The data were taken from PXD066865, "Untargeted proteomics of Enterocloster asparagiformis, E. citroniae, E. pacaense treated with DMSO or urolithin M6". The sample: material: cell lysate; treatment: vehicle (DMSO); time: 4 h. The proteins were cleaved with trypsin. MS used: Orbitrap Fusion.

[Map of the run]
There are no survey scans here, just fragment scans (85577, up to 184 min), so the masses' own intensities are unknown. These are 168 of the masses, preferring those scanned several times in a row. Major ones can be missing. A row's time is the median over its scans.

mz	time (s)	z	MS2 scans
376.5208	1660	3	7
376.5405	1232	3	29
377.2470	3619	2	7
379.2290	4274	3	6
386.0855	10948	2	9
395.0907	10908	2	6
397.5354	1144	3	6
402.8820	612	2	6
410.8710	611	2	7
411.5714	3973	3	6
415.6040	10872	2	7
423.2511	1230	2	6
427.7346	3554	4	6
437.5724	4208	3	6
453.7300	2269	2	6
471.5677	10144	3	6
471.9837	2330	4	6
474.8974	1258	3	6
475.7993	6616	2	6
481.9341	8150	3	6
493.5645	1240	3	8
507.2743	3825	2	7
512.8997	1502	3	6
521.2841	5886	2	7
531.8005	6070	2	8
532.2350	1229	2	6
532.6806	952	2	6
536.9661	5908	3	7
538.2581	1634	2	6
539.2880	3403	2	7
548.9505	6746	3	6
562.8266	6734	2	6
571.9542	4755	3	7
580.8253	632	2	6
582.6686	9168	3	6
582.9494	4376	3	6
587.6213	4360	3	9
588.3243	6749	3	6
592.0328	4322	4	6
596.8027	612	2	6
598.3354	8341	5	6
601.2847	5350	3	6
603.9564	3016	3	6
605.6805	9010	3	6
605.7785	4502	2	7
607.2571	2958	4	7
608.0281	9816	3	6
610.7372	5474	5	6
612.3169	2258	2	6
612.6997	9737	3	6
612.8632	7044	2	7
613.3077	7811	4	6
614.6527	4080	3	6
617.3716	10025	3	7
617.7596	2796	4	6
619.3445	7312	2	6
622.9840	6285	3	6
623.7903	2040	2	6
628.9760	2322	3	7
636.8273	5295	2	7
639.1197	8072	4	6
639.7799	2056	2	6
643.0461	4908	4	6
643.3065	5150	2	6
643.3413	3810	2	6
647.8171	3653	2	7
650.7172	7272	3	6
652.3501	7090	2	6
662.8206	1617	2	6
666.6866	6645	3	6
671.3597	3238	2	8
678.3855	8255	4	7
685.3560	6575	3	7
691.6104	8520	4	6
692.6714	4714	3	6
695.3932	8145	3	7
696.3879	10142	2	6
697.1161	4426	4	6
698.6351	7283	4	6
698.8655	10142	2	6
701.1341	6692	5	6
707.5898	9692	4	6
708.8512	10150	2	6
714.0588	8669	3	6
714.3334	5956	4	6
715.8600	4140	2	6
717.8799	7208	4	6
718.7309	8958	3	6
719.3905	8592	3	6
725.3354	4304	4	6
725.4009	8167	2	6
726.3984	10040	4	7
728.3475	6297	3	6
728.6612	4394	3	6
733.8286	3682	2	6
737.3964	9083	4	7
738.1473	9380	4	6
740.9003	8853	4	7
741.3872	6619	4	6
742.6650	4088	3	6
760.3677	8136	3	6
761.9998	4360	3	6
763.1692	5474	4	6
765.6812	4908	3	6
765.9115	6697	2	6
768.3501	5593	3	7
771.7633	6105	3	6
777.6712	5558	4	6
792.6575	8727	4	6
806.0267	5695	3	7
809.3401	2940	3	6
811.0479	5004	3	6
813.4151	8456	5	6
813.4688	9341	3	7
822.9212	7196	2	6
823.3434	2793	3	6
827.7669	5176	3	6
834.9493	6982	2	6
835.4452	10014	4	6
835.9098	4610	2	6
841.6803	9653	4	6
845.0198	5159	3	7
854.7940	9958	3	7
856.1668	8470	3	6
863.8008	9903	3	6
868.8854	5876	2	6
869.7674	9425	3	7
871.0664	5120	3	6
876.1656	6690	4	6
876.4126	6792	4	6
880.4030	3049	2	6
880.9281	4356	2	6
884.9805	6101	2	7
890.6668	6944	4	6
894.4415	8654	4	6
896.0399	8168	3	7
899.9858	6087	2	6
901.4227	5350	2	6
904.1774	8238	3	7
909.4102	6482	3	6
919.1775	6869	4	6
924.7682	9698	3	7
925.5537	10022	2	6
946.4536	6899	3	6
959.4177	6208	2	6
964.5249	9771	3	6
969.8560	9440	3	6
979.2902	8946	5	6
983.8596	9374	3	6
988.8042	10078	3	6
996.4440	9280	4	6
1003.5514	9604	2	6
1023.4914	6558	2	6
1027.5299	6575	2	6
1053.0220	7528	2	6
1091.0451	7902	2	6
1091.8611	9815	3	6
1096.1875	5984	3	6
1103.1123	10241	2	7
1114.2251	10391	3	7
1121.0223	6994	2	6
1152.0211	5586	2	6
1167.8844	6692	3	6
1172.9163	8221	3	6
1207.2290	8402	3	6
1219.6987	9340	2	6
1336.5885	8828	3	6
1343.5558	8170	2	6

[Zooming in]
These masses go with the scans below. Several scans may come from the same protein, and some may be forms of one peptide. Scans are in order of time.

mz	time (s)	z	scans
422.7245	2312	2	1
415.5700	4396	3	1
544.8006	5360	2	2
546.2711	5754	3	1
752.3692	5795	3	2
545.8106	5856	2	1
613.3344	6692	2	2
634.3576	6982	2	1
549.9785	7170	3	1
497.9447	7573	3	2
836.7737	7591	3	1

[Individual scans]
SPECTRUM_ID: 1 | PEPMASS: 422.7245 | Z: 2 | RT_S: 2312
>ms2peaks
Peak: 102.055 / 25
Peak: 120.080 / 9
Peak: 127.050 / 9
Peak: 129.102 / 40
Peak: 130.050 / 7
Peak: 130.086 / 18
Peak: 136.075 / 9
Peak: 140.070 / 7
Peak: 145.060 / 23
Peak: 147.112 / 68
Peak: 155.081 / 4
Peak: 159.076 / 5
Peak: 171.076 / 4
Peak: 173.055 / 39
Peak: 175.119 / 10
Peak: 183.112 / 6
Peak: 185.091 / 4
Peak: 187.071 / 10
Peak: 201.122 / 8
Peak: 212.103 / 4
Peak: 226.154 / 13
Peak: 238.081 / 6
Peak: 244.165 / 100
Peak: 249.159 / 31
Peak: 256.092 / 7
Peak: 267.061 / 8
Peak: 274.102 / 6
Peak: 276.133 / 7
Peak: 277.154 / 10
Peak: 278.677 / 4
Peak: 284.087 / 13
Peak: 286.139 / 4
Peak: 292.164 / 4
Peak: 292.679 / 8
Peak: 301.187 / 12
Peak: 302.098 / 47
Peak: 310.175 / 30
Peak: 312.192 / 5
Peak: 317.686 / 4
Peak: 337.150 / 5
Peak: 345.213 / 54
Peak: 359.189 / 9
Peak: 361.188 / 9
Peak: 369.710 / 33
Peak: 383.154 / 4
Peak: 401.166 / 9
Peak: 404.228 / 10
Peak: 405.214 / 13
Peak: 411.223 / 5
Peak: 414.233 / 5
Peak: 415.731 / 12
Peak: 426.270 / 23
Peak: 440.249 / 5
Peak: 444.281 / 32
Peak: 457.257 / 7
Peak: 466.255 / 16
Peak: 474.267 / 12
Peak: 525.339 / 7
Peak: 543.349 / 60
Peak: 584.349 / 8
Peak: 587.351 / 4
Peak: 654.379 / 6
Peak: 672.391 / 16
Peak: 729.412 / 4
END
Peptide matches:
#1 DGEVVTPK: 99%
Peak labels:
y1: 147.11
y2: 244.17
y3: 345.21
y4: 444.28
y5: 543.35
y6: 672.39
y7: 729.41
b2: 173.06
b3: 302.10
b4: 401.17
y1-H2O: 129.10
y1-NH3: 130.09
y2-H2O: 226.15
y4-H2O: 426.27
y5-H2O: 525.34
y6-H2O: 654.38
b3-H2O: 284.09
b4-H2O: 383.15
a2: 145.06
a3: 274.10
internal GE-CO: 159.08
internal VT-H2O: 183.11
internal GE: 187.07
internal VT: 201.12
internal GEV: 286.14
imm(E): 102.06

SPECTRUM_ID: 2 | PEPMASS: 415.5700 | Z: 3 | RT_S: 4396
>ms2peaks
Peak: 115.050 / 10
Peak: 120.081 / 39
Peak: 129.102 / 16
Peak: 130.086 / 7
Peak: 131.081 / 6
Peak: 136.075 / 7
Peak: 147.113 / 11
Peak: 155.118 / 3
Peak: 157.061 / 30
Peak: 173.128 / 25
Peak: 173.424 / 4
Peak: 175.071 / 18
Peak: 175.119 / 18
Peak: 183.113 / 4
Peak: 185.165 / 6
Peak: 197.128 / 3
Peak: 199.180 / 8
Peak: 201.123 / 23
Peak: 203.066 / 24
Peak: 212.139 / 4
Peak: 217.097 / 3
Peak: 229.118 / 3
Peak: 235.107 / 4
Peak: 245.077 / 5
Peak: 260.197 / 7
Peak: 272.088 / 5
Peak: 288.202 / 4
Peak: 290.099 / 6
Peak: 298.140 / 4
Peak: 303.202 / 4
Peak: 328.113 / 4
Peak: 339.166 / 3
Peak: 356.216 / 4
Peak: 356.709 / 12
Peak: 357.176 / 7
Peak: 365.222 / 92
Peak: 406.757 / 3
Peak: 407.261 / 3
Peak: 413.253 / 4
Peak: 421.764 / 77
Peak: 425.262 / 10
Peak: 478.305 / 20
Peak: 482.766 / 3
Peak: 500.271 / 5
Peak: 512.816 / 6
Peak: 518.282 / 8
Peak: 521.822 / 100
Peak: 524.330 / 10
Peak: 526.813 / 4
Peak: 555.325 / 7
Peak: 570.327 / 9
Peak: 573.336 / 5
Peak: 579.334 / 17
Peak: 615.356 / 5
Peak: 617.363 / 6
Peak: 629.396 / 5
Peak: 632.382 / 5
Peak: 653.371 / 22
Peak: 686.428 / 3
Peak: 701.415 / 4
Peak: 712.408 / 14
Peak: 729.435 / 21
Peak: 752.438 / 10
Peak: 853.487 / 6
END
Peptide matches:
#1 SDSILPSITRR: 99%
Peak labels:
y1: 175.12
y5: 632.38
y6: 729.44
y6^2: 365.22
y7^2: 421.76
y8^2: 478.31
y9^2: 521.82
y10^2: 579.33
b2: 203.07
b3: 290.10
y5-NH3: 615.36
y6-NH3: 712.41
y6-H2O^2: 356.22
y6-NH3^2: 356.71
y7-NH3^2: 413.25
y9-H2O^2: 512.82
y10-H2O^2: 570.33
b3-H2O: 272.09
a2: 175.07
internal SI-CO: 173.13
internal SI-H2O: 183.11
internal SI: 201.12
internal PSITR: 555.33

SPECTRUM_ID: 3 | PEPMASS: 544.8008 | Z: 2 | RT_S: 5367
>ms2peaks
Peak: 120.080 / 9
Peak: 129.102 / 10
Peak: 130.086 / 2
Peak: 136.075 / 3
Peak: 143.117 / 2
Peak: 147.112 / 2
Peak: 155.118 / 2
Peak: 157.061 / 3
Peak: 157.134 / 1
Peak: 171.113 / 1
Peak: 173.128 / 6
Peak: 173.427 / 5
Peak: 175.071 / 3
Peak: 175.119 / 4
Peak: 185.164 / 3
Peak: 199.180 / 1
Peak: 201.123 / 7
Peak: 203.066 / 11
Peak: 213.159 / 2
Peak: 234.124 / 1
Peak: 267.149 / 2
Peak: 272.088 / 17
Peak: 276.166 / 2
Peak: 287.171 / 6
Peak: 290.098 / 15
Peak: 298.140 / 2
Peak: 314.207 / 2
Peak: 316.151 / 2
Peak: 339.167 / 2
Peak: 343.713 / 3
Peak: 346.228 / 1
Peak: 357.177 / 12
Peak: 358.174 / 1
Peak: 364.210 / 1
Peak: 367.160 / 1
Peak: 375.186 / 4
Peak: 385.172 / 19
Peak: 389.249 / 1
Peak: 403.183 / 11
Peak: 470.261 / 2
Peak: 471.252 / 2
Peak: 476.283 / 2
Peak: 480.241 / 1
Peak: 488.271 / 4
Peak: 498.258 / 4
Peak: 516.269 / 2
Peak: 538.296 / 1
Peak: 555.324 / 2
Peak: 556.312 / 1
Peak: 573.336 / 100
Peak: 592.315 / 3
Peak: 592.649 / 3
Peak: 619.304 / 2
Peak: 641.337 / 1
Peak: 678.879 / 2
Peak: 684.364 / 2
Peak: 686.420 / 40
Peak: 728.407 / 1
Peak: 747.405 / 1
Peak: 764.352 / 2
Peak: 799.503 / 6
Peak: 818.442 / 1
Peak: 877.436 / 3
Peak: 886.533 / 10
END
Compared with scan 2, the neutral mass is about 156.10 Da lighter. The peaks in common include scan 2's b2, b3 and y1. Shifted by that mass, divided by the ion's charge: that scan's y5 to 476.28 (y4 here), y6 to 573.34 (y5 here), y6^2 to 287.17 (y5^2 here), y7^2 to 343.71 (y6^2 here).
Peptide matches:
#1 SDSILPSITR: 99%
Peak labels:
y1: 175.12
y2: 276.17
y3: 389.25
y4: 476.28
y5: 573.34
y5^2: 287.17
y6: 686.42
y6^2: 343.71
y7: 799.50
y8: 886.53
b2: 203.07
b3: 290.10
b4: 403.18
b5: 516.27
y5-H2O: 555.32
y5-NH3: 556.31
b3-H2O: 272.09
b4-H2O: 385.17
b5-H2O: 498.26
a2: 175.07
a4: 375.19
a5: 488.27
internal SI-CO: 173.13
internal SI: 201.12
internal DSI-H2O: 298.14
internal SIL: 314.21
internal DSI: 316.15

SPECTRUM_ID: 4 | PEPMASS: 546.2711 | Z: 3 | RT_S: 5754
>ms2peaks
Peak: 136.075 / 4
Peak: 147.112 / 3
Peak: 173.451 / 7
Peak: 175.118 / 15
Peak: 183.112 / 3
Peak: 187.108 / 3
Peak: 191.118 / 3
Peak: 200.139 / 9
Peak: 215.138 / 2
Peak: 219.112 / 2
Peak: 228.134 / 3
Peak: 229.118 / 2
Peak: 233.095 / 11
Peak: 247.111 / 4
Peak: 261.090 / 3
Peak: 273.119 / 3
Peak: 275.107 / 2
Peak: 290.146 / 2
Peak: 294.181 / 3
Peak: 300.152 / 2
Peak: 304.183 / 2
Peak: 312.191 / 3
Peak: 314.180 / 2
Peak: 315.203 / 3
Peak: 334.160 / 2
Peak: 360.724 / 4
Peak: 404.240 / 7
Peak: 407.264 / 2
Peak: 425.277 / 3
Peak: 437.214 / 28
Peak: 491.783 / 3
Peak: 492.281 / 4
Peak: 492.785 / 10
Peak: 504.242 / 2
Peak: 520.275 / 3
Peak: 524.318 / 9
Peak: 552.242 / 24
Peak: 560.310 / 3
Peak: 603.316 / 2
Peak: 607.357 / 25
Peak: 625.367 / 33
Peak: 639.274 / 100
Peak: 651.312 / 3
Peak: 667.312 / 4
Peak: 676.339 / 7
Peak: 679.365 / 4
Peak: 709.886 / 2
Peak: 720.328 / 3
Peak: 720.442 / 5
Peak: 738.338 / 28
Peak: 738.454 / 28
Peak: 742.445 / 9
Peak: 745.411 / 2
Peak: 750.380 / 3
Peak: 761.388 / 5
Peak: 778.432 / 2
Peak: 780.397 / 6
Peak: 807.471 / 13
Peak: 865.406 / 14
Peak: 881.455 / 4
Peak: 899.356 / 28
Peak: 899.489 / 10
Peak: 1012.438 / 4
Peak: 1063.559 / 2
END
Peptide matches:
#1 GGAKPLTIC[+58.0055]VSDFDR: 65%
#2 GGAKPLTLC[+58.0055]VSDFDR: 25%
Peak labels (top candidate):
y1: 175.12
y2: 290.15
y3: 437.21
y3^2: 219.11
y4: 552.24
y5: 639.27
y6: 738.34
y7: 899.36
y8: 1012.44
b4: 314.18
b6: 524.32
b7: 625.37
b8: 738.45
y2-NH3: 273.12
y6-H2O: 720.33
b7-H2O: 607.36
b7-H2O^2: 304.18
b8-H2O: 720.44
b8-H2O^2: 360.72
b9-H2O: 881.46
internal VS: 187.11
internal AK: 200.14
internal LT: 215.14
internal C[+58.0055]V-CO: 233.10
internal IC[+58.0055]-CO: 247.11
internal C[+58.0055]V: 261.09
internal IC[+58.0055]: 275.11
internal PLT-H2O: 294.18
internal PLT: 312.19
internal PLTI: 425.28

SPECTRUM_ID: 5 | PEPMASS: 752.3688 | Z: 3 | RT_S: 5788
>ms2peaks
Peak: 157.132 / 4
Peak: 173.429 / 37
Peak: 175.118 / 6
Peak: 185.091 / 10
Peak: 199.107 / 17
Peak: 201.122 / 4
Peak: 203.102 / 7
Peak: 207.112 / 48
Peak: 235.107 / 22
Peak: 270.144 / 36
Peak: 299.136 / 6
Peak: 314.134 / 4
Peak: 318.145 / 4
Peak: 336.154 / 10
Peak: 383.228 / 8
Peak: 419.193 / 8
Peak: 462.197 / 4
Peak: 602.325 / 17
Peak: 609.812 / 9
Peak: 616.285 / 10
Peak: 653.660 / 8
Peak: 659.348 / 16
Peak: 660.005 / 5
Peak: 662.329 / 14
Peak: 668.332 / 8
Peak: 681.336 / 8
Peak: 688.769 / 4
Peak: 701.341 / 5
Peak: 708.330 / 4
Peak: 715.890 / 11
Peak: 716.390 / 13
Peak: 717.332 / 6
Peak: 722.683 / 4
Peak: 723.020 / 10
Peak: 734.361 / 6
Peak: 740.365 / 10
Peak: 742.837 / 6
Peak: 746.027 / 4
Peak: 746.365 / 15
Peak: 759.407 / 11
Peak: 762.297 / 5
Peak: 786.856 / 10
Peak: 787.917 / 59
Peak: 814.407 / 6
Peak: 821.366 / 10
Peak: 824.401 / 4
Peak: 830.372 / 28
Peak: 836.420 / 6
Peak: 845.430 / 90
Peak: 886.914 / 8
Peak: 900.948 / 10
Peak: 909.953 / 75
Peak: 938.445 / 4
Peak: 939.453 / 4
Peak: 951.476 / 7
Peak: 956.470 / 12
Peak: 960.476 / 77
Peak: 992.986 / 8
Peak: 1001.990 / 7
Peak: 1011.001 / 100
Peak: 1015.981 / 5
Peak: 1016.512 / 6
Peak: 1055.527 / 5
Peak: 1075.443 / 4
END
Peptide matches:
#1 AYTTEDGSIVTFRPDLNAER: 99%
Peak labels:
y1: 175.12
y5: 602.33
y7: 814.41
y10^2: 609.81
y11^2: 659.35
y12^2: 715.89
y13^2: 759.41
y14^2: 787.92
y15^2: 845.43
y16^2: 909.95
y17^2: 960.48
y18^2: 1011.00
b2: 235.11
b3: 336.15
y15-H2O^2: 836.42
y16-H2O^2: 900.95
y17-H2O^2: 951.48
y18-H2O^2: 1001.99
b3-H2O: 318.15
b4-H2O: 419.19
a2: 207.11
precursor-H2O^3: 746.37
internal TT-H2O: 185.09
internal SI: 201.12
internal TT: 203.10
y12^2 M+1: 716.39

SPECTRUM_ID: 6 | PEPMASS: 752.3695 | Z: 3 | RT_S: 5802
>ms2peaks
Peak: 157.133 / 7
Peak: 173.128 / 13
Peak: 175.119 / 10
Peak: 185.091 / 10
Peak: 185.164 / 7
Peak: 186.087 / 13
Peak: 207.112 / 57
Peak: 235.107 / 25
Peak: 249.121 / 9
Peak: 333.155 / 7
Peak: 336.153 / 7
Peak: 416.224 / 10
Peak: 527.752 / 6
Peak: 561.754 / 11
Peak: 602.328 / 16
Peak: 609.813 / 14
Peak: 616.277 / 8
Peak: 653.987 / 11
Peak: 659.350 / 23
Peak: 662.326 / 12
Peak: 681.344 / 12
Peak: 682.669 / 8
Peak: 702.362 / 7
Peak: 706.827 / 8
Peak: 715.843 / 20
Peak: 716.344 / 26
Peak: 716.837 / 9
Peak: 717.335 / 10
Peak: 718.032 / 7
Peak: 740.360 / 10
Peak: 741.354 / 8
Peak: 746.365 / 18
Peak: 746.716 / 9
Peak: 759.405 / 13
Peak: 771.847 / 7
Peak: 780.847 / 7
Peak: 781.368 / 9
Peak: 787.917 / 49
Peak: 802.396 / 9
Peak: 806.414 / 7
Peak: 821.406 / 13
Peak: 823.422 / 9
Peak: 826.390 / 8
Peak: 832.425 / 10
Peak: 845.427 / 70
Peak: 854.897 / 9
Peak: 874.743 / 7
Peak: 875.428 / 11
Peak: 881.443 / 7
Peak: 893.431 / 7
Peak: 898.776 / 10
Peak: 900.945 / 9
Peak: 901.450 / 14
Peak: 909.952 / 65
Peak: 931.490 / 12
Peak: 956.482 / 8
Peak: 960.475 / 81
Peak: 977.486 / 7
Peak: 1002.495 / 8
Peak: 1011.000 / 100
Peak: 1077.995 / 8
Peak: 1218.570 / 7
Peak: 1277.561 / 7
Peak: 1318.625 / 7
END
Same precursor as scan 5 and at about the same time. Recurring here: scan 5's y10^2, y11^2, y13^2, y14^2, y15^2, y16^2, y17^2 and y18^2.
Peptide matches:
#1 AYTTEDGSIVTFRPDLNAER: 99%
Peak labels:
y1: 175.12
y5: 602.33
y10^2: 609.81
y11^2: 659.35
y13^2: 759.41
y14^2: 787.92
y15^2: 845.43
y16^2: 909.95
y17^2: 960.48
y18^2: 1011.00
b2: 235.11
b3: 336.15
y16-H2O^2: 900.95
y18-NH3^2: 1002.50
b16-NH3^2: 875.43
a2: 207.11
precursor-H2O^3: 746.37
internal NA: 186.09
internal TF: 249.12
y16-H2O^2 M+1: 901.45

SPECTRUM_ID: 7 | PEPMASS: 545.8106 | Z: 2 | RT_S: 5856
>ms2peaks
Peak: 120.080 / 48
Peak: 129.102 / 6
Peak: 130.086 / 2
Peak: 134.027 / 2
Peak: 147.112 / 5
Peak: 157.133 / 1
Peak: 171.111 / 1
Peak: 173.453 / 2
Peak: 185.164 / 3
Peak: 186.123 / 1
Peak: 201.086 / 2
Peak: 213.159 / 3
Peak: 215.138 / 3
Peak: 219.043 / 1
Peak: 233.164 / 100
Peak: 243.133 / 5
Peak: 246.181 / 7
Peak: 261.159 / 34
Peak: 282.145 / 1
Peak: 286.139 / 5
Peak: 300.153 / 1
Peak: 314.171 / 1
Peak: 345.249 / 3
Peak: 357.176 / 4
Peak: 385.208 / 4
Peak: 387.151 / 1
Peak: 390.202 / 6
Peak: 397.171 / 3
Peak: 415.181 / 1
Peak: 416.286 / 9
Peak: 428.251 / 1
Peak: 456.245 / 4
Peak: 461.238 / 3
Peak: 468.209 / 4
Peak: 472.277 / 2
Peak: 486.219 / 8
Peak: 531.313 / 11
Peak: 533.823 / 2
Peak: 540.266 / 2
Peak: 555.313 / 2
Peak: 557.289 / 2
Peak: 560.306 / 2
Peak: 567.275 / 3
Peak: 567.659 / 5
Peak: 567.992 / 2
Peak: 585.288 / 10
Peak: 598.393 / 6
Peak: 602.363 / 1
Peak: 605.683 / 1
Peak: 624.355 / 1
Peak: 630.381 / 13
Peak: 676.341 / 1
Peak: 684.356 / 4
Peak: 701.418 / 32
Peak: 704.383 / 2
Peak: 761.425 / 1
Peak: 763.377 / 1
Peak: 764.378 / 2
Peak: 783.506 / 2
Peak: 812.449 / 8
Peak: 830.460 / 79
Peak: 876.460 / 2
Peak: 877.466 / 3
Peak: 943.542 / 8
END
Peptide matches:
#1 FLEAVDAVVK: 99%
Peak labels:
y1: 147.11
y2: 246.18
y3: 345.25
y4: 416.29
y5: 531.31
y6: 630.38
y7: 701.42
y8: 830.46
y9: 943.54
y9^2: 472.28
b2: 261.16
b3: 390.20
b4: 461.24
b5: 560.31
y1-H2O: 129.10
y1-NH3: 130.09
y8-H2O: 812.45
a2: 233.16
internal AV: 171.11
internal EA: 201.09
internal LE-CO: 215.14
internal LE: 243.13
internal EAV-H2O: 282.15
internal AVD: 286.14
internal EAV: 300.15
internal LEA: 314.17
internal AVDA: 357.18
internal VDAV: 385.21
internal EAVD: 415.18
imm(F): 120.08

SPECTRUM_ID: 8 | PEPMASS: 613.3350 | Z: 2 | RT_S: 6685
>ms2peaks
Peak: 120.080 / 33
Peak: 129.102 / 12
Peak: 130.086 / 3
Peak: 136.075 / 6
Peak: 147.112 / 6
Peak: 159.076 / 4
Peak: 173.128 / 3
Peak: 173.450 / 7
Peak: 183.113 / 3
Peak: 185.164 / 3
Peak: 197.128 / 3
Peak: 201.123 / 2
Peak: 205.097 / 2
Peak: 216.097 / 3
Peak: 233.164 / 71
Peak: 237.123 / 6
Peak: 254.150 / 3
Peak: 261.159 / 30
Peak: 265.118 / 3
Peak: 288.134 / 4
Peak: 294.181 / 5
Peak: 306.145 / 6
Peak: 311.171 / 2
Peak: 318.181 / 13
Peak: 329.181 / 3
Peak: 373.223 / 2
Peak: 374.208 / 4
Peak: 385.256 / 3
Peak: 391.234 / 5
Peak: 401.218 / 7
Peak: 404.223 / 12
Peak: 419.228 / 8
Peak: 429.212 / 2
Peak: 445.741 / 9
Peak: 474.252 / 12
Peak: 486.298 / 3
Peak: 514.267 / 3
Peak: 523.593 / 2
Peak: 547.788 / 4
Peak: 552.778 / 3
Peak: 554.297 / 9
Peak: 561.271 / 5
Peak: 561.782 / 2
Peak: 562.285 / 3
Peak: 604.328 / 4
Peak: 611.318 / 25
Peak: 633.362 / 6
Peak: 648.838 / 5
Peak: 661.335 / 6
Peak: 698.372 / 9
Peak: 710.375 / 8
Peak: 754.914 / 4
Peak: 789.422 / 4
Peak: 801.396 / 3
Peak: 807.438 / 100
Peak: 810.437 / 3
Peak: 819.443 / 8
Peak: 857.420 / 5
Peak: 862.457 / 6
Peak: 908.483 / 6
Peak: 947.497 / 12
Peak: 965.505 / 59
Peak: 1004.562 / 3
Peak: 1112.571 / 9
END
Peptide matches:
#1 LFGTPVGPYFK: 90%
#2 LFGTPVGYPFK: 5%
Peak labels (top candidate):
y1: 147.11
y2: 294.18
y4: 554.30
y5: 611.32
y7: 807.44
y7^2: 404.22
y8: 908.48
y9: 965.51
y10: 1112.57
b2: 261.16
b3: 318.18
b4: 419.23
y1-H2O: 129.10
y1-NH3: 130.09
y8-H2O^2: 445.74
y9-H2O: 947.50
y9-H2O^2: 474.25
y10-H2O^2: 547.79
b4-H2O: 401.22
a2: 233.16
a4: 391.23
precursor-H2O^2: 604.33
internal GT: 159.08
internal PV: 197.13
internal FG: 205.10
internal PVG: 254.15
internal FGT-H2O: 288.13
internal FGT: 306.15
internal PVGPY: 514.27
internal PVGPYF: 661.34
imm(F): 120.08
imm(Y): 136.08

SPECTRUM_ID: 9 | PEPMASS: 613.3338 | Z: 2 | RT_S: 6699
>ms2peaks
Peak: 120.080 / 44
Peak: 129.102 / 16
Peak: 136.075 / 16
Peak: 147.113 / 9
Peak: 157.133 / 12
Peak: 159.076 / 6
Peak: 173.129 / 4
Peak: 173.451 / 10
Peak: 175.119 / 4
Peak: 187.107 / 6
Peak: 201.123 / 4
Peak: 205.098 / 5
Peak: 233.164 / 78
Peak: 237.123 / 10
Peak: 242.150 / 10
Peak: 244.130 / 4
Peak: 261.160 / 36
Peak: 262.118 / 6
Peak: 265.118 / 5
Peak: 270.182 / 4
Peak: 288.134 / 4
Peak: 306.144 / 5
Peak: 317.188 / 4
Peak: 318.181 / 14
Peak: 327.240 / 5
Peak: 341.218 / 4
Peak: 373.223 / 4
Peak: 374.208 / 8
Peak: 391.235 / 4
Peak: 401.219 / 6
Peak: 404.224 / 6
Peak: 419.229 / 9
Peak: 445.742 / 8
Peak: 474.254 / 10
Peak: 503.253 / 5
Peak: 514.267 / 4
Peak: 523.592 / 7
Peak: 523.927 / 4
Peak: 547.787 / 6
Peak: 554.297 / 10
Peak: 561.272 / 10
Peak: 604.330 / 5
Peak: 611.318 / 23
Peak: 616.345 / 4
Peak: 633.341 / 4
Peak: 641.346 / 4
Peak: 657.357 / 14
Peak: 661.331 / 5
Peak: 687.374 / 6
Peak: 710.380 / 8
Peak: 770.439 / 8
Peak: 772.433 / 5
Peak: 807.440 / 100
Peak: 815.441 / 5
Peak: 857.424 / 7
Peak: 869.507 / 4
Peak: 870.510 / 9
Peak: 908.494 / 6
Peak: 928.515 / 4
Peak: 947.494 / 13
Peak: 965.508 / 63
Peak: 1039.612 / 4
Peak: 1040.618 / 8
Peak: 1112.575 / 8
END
Same precursor as scan 8 and at about the same time. Recurring here: that scan's y1, y4, y5, y7, y7^2, y8, y9 and y10.
Peptide matches:
#1 LFGTPVGPYFK: 95%
Peak labels:
y1: 147.11
y4: 554.30
y5: 611.32
y6: 710.38
y7: 807.44
y7^2: 404.22
y8: 908.49
y9: 965.51
y10: 1112.58
b2: 261.16
b3: 318.18
b4: 419.23
y1-H2O: 129.10
y8-H2O^2: 445.74
y9-H2O: 947.49
y9-H2O^2: 474.25
y10-H2O^2: 547.79
b4-H2O: 401.22
a2: 233.16
a4: 391.24
precursor-H2O^2: 604.33
internal GT: 159.08
internal FG: 205.10
internal FGT-H2O: 288.13
internal FGT: 306.14
internal PVGPY: 514.27
internal PVGPYF: 661.33
imm(F): 120.08
imm(Y): 136.08

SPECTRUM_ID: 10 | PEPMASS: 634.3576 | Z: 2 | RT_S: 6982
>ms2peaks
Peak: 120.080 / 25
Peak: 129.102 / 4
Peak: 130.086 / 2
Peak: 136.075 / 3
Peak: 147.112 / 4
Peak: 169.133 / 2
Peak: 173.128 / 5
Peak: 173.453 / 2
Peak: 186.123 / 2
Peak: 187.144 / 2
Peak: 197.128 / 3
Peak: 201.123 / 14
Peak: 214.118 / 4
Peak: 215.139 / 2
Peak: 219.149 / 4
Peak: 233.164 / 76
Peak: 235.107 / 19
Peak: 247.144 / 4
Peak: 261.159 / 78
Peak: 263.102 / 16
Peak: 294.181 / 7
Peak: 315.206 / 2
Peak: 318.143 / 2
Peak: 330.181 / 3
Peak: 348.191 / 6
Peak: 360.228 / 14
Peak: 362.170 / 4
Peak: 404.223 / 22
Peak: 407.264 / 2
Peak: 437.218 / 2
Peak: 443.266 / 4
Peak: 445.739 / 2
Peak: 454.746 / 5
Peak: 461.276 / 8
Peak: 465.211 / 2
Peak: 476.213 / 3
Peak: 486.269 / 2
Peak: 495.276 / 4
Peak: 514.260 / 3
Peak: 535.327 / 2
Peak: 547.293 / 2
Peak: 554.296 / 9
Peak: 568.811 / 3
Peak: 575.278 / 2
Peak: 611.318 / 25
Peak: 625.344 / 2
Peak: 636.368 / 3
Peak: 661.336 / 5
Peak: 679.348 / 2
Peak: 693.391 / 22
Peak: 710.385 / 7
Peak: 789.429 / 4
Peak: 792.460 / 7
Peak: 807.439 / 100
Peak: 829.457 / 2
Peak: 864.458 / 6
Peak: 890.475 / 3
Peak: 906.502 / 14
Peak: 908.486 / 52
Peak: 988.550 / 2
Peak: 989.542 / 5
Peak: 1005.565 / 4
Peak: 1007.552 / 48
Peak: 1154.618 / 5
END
Peptide matches:
#1 LFVTPVGPYFK: 99%
Peak labels:
y1: 147.11
y2: 294.18
y4: 554.30
y5: 611.32
y6: 710.39
y7: 807.44
y7^2: 404.22
y8: 908.49
y8^2: 454.75
y9: 1007.55
y10: 1154.62
b2: 261.16
b3: 360.23
b4: 461.28
y1-H2O: 129.10
y1-NH3: 130.09
y8-H2O: 890.48
y8-H2O^2: 445.74
y9-H2O: 989.54
y9-H2O^2: 495.28
y10-H2O^2: 568.81
b4-H2O: 443.27
a2: 233.16
internal PV-CO: 169.13
internal VT-CO: 173.13
internal PV: 197.13
internal VT: 201.12
internal FV-CO: 219.15
internal FV: 247.14
internal GPY: 318.14
internal FVT-H2O: 330.18
internal FVT: 348.19
internal GPYF: 465.21
internal PVGPYF: 661.34
imm(F): 120.08
imm(Y): 136.08
Probably co-isolated: DFVNVGTGALFK, charge 2, m/z 634.34; its peaks: b2 263.10, b3 362.17, y3 407.26, b4 476.21, y5 535.33, b5 575.28, y6 636.37, y7 693.39, y8 792.46, y9 906.50, y10 1005.57

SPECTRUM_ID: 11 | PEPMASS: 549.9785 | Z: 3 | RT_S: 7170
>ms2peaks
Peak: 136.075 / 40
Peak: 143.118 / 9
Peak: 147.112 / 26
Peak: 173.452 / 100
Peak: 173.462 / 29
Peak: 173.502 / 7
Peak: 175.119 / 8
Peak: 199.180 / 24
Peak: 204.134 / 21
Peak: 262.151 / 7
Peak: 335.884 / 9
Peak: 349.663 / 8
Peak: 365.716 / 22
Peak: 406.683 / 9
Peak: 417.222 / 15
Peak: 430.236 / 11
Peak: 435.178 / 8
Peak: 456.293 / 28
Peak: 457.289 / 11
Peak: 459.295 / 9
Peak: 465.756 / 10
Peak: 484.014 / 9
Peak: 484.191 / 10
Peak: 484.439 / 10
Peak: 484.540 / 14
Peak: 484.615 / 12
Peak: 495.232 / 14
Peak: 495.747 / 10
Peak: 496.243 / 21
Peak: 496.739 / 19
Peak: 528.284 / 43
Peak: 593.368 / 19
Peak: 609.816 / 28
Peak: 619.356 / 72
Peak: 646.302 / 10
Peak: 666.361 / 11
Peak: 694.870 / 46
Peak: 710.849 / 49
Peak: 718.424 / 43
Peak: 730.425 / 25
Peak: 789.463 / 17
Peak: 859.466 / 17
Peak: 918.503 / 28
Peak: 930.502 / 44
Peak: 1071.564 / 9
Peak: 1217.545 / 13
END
Peptide matches:
#1 RSLVYVAEHYLGLK: 99%
Peak labels:
y1: 147.11
y5: 593.37
y6: 730.43
y6^2: 365.72
y7: 859.47
y7^2: 430.24
y8: 930.50
y8^2: 465.76
b4: 456.29
b5: 619.36
b6: 718.42
b7: 789.46
b8: 918.50
b9^2: 528.28
b10^2: 609.82
b11^2: 666.36
b12^2: 694.87
imm(Y): 136.08

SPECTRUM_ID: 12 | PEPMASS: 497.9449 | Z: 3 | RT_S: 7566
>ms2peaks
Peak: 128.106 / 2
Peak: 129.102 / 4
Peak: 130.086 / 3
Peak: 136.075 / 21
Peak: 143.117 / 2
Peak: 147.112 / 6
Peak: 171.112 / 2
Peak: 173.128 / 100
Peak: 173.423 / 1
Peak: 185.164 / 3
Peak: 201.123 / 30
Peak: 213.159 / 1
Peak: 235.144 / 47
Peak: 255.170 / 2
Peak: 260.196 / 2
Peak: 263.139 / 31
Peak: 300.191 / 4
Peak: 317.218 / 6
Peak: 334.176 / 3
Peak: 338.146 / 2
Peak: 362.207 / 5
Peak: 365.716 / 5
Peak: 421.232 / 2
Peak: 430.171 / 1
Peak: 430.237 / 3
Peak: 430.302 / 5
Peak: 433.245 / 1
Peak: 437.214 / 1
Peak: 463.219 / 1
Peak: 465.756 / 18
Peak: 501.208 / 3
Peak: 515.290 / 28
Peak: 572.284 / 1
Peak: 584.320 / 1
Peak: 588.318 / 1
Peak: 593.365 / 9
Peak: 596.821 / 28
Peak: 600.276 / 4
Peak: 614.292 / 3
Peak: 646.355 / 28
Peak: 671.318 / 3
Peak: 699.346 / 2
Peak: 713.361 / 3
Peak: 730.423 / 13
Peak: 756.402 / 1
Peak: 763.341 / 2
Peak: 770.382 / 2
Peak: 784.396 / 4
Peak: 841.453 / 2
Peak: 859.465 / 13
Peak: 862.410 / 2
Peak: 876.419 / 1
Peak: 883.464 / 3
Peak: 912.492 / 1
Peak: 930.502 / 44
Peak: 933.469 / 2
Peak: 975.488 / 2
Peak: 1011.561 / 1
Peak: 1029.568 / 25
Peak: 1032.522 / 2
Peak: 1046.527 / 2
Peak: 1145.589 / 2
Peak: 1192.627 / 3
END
Compared with scan 11, this peptide measures about 156.10 Da lighter. Recurring here: scan 11's y1, y5, y6, y6^2, y7, y7^2, y8 and y8^2. Moved by the same mass: that scan's b4 to 300.19 (b3 here).
Peptide matches:
#1 SLVYVAEHYLGLK: 99%
Peak labels:
y1: 147.11
y2: 260.20
y3: 317.22
y4: 430.30
y5: 593.37
y6: 730.42
y6^2: 365.72
y7: 859.47
y7^2: 430.24
y8: 930.50
y8^2: 465.76
y9: 1029.57
y9^2: 515.29
y10: 1192.63
y10^2: 596.82
y11^2: 646.36
b2: 201.12
b3: 300.19
y1-H2O: 129.10
y1-NH3: 130.09
y7-H2O: 841.45
y7-H2O^2: 421.23
y8-H2O: 912.49
y9-H2O: 1011.56
a2: 173.13
internal VA-CO: 143.12
internal VA: 171.11
internal LV-CO: 185.16
internal LV: 213.16
internal VY-CO: 235.14
internal VY: 263.14
internal YVA: 334.18
internal AEH: 338.15
internal VYV: 362.21
internal EHY: 430.17
internal VYVA: 433.25
internal VAEH: 437.21
internal YVAE: 463.22
internal AEHY: 501.21
imm(Y): 136.08

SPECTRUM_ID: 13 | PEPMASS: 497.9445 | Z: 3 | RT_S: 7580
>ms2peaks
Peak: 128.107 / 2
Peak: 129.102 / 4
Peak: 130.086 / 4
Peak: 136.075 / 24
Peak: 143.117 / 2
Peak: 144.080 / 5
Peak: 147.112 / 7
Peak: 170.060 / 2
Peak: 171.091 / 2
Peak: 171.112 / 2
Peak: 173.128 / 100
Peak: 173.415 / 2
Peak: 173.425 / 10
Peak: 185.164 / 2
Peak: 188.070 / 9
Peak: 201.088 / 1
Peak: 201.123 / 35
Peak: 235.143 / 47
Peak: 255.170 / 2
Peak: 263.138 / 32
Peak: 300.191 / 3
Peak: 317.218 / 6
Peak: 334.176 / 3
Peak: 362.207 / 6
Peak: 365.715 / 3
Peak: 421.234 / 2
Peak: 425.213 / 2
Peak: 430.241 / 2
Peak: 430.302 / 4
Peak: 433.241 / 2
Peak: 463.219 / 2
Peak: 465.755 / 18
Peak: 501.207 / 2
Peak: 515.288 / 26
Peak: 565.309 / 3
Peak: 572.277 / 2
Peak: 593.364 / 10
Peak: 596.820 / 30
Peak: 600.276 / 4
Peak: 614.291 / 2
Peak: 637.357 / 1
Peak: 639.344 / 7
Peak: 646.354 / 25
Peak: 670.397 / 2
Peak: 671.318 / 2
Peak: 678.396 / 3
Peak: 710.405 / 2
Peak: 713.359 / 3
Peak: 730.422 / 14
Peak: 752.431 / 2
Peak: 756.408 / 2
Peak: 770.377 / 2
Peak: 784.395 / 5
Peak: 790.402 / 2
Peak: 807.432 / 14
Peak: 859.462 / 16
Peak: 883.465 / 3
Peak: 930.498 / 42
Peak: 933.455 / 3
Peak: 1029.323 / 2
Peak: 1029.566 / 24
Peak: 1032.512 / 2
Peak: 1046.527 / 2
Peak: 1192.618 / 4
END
The same precursor as scan 12 and at about the same time. The peaks in common include scan 12's y6^2, y7, y8, y8^2, y9, y9^2, y10^2 and y11^2.
Peptide matches:
#1 SLVYVAEHYLGLK: 99%
Peak labels:
y1: 147.11
y3: 317.22
y4: 430.30
y5: 593.36
y6: 730.42
y6^2: 365.72
y7: 859.46
y8: 930.50
y8^2: 465.76
y9: 1029.57
y9^2: 515.29
y10^2: 596.82
y11^2: 646.35
b2: 201.12
b3: 300.19
y1-H2O: 129.10
y1-NH3: 130.09
y7-H2O^2: 421.23
a2: 173.13
internal VA-CO: 143.12
internal VA: 171.11
internal AE: 201.09
internal VY-CO: 235.14
internal VY: 263.14
internal YVA: 334.18
internal VYV: 362.21
internal VYVA: 433.24
internal YVAE: 463.22
internal AEHY: 501.21
imm(Y): 136.08

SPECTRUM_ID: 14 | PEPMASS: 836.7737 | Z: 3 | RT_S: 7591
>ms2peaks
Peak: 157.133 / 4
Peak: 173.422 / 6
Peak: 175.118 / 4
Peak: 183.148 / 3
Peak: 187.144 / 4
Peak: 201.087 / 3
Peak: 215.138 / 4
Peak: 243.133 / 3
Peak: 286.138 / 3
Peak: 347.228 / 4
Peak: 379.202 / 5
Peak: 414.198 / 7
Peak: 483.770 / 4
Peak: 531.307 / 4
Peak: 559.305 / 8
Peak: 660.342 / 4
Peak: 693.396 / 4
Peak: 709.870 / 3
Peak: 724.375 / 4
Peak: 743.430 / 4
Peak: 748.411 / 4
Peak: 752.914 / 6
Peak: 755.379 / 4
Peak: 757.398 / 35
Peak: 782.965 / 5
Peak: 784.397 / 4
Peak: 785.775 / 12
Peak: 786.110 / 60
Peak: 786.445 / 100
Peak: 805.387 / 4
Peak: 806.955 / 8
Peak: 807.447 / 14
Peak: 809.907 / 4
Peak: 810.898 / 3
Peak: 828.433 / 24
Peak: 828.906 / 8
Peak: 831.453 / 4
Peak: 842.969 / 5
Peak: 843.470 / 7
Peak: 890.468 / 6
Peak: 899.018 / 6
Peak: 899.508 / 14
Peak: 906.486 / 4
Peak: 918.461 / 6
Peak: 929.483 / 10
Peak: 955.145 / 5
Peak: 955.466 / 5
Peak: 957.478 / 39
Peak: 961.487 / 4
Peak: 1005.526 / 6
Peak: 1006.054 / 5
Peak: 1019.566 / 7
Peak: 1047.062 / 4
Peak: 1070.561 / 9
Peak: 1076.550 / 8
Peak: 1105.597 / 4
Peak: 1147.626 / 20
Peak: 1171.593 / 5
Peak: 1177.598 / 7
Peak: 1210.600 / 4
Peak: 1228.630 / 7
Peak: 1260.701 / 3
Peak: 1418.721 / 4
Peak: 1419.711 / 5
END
Peptide matches:
#1 KLYETLTGIQMGTIEAPEGWIR isolated at M+2: 99%
Peak labels:
y1: 175.12
y4: 531.31
y5: 660.34
y6: 757.40
y6^2: 379.20
y7: 828.43
y8: 957.48
y9: 1070.56
y10: 1171.59
y11: 1228.63
b6: 748.41
b8: 906.49
b9: 1019.57
b10: 1147.63
y11-H2O: 1210.60
b7-H2O: 831.45
b13-H2O: 1418.72
b13-NH3: 1419.71
b13-H2O^2: 709.87

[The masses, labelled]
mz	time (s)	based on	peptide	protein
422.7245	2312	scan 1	DGEVVTPK	a variant or close relative of branched-chain-amino-acid transaminase (A0A3E2VCK1)
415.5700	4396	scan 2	SDSILPSITRR	branched-chain-amino-acid transaminase (A0A3E2VCK1)
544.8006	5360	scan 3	SDSILPSITR	branched-chain-amino-acid transaminase (A0A3E2VCK1)
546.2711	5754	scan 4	GGAKPLTIC[+58.0055]VSDFDR (I or L uncertain)	branched-chain-amino-acid transaminase (A0A3E2VCK1)
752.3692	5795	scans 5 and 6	AYTTEDGSIVTFRPDLNAER	branched-chain-amino-acid transaminase (A0A3E2VCK1)
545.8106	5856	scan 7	FLEAVDAVVK	branched-chain-amino-acid transaminase (A0A3E2VCK1)
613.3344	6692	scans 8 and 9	LFGTPVGPYFK	branched-chain-amino-acid transaminase (A0A3E2VCK1)
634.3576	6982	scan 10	LFVTPVGPYFK	a variant or close relative of branched-chain-amino-acid transaminase (A0A3E2VCK1)
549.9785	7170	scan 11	RSLVYVAEHYLGLK	branched-chain-amino-acid transaminase (A0A3E2VCK1)
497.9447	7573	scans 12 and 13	SLVYVAEHYLGLK	branched-chain-amino-acid transaminase (A0A3E2VCK1)
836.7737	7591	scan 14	KLYETLTGIQMGTIEAPEGWIR isolated at M+2	branched-chain-amino-acid transaminase (A0A3E2VCK1)

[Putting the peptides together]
- Scans 1, 2, 3, 4, 5, 6, 7, 8, 9, 10, 11, 12, 13 and 14: 11 peptides of branched-chain-amino-acid transaminase (ABID13_002508, A0A3E2VCK1, Enterocloster citroniae) or of its close relatives.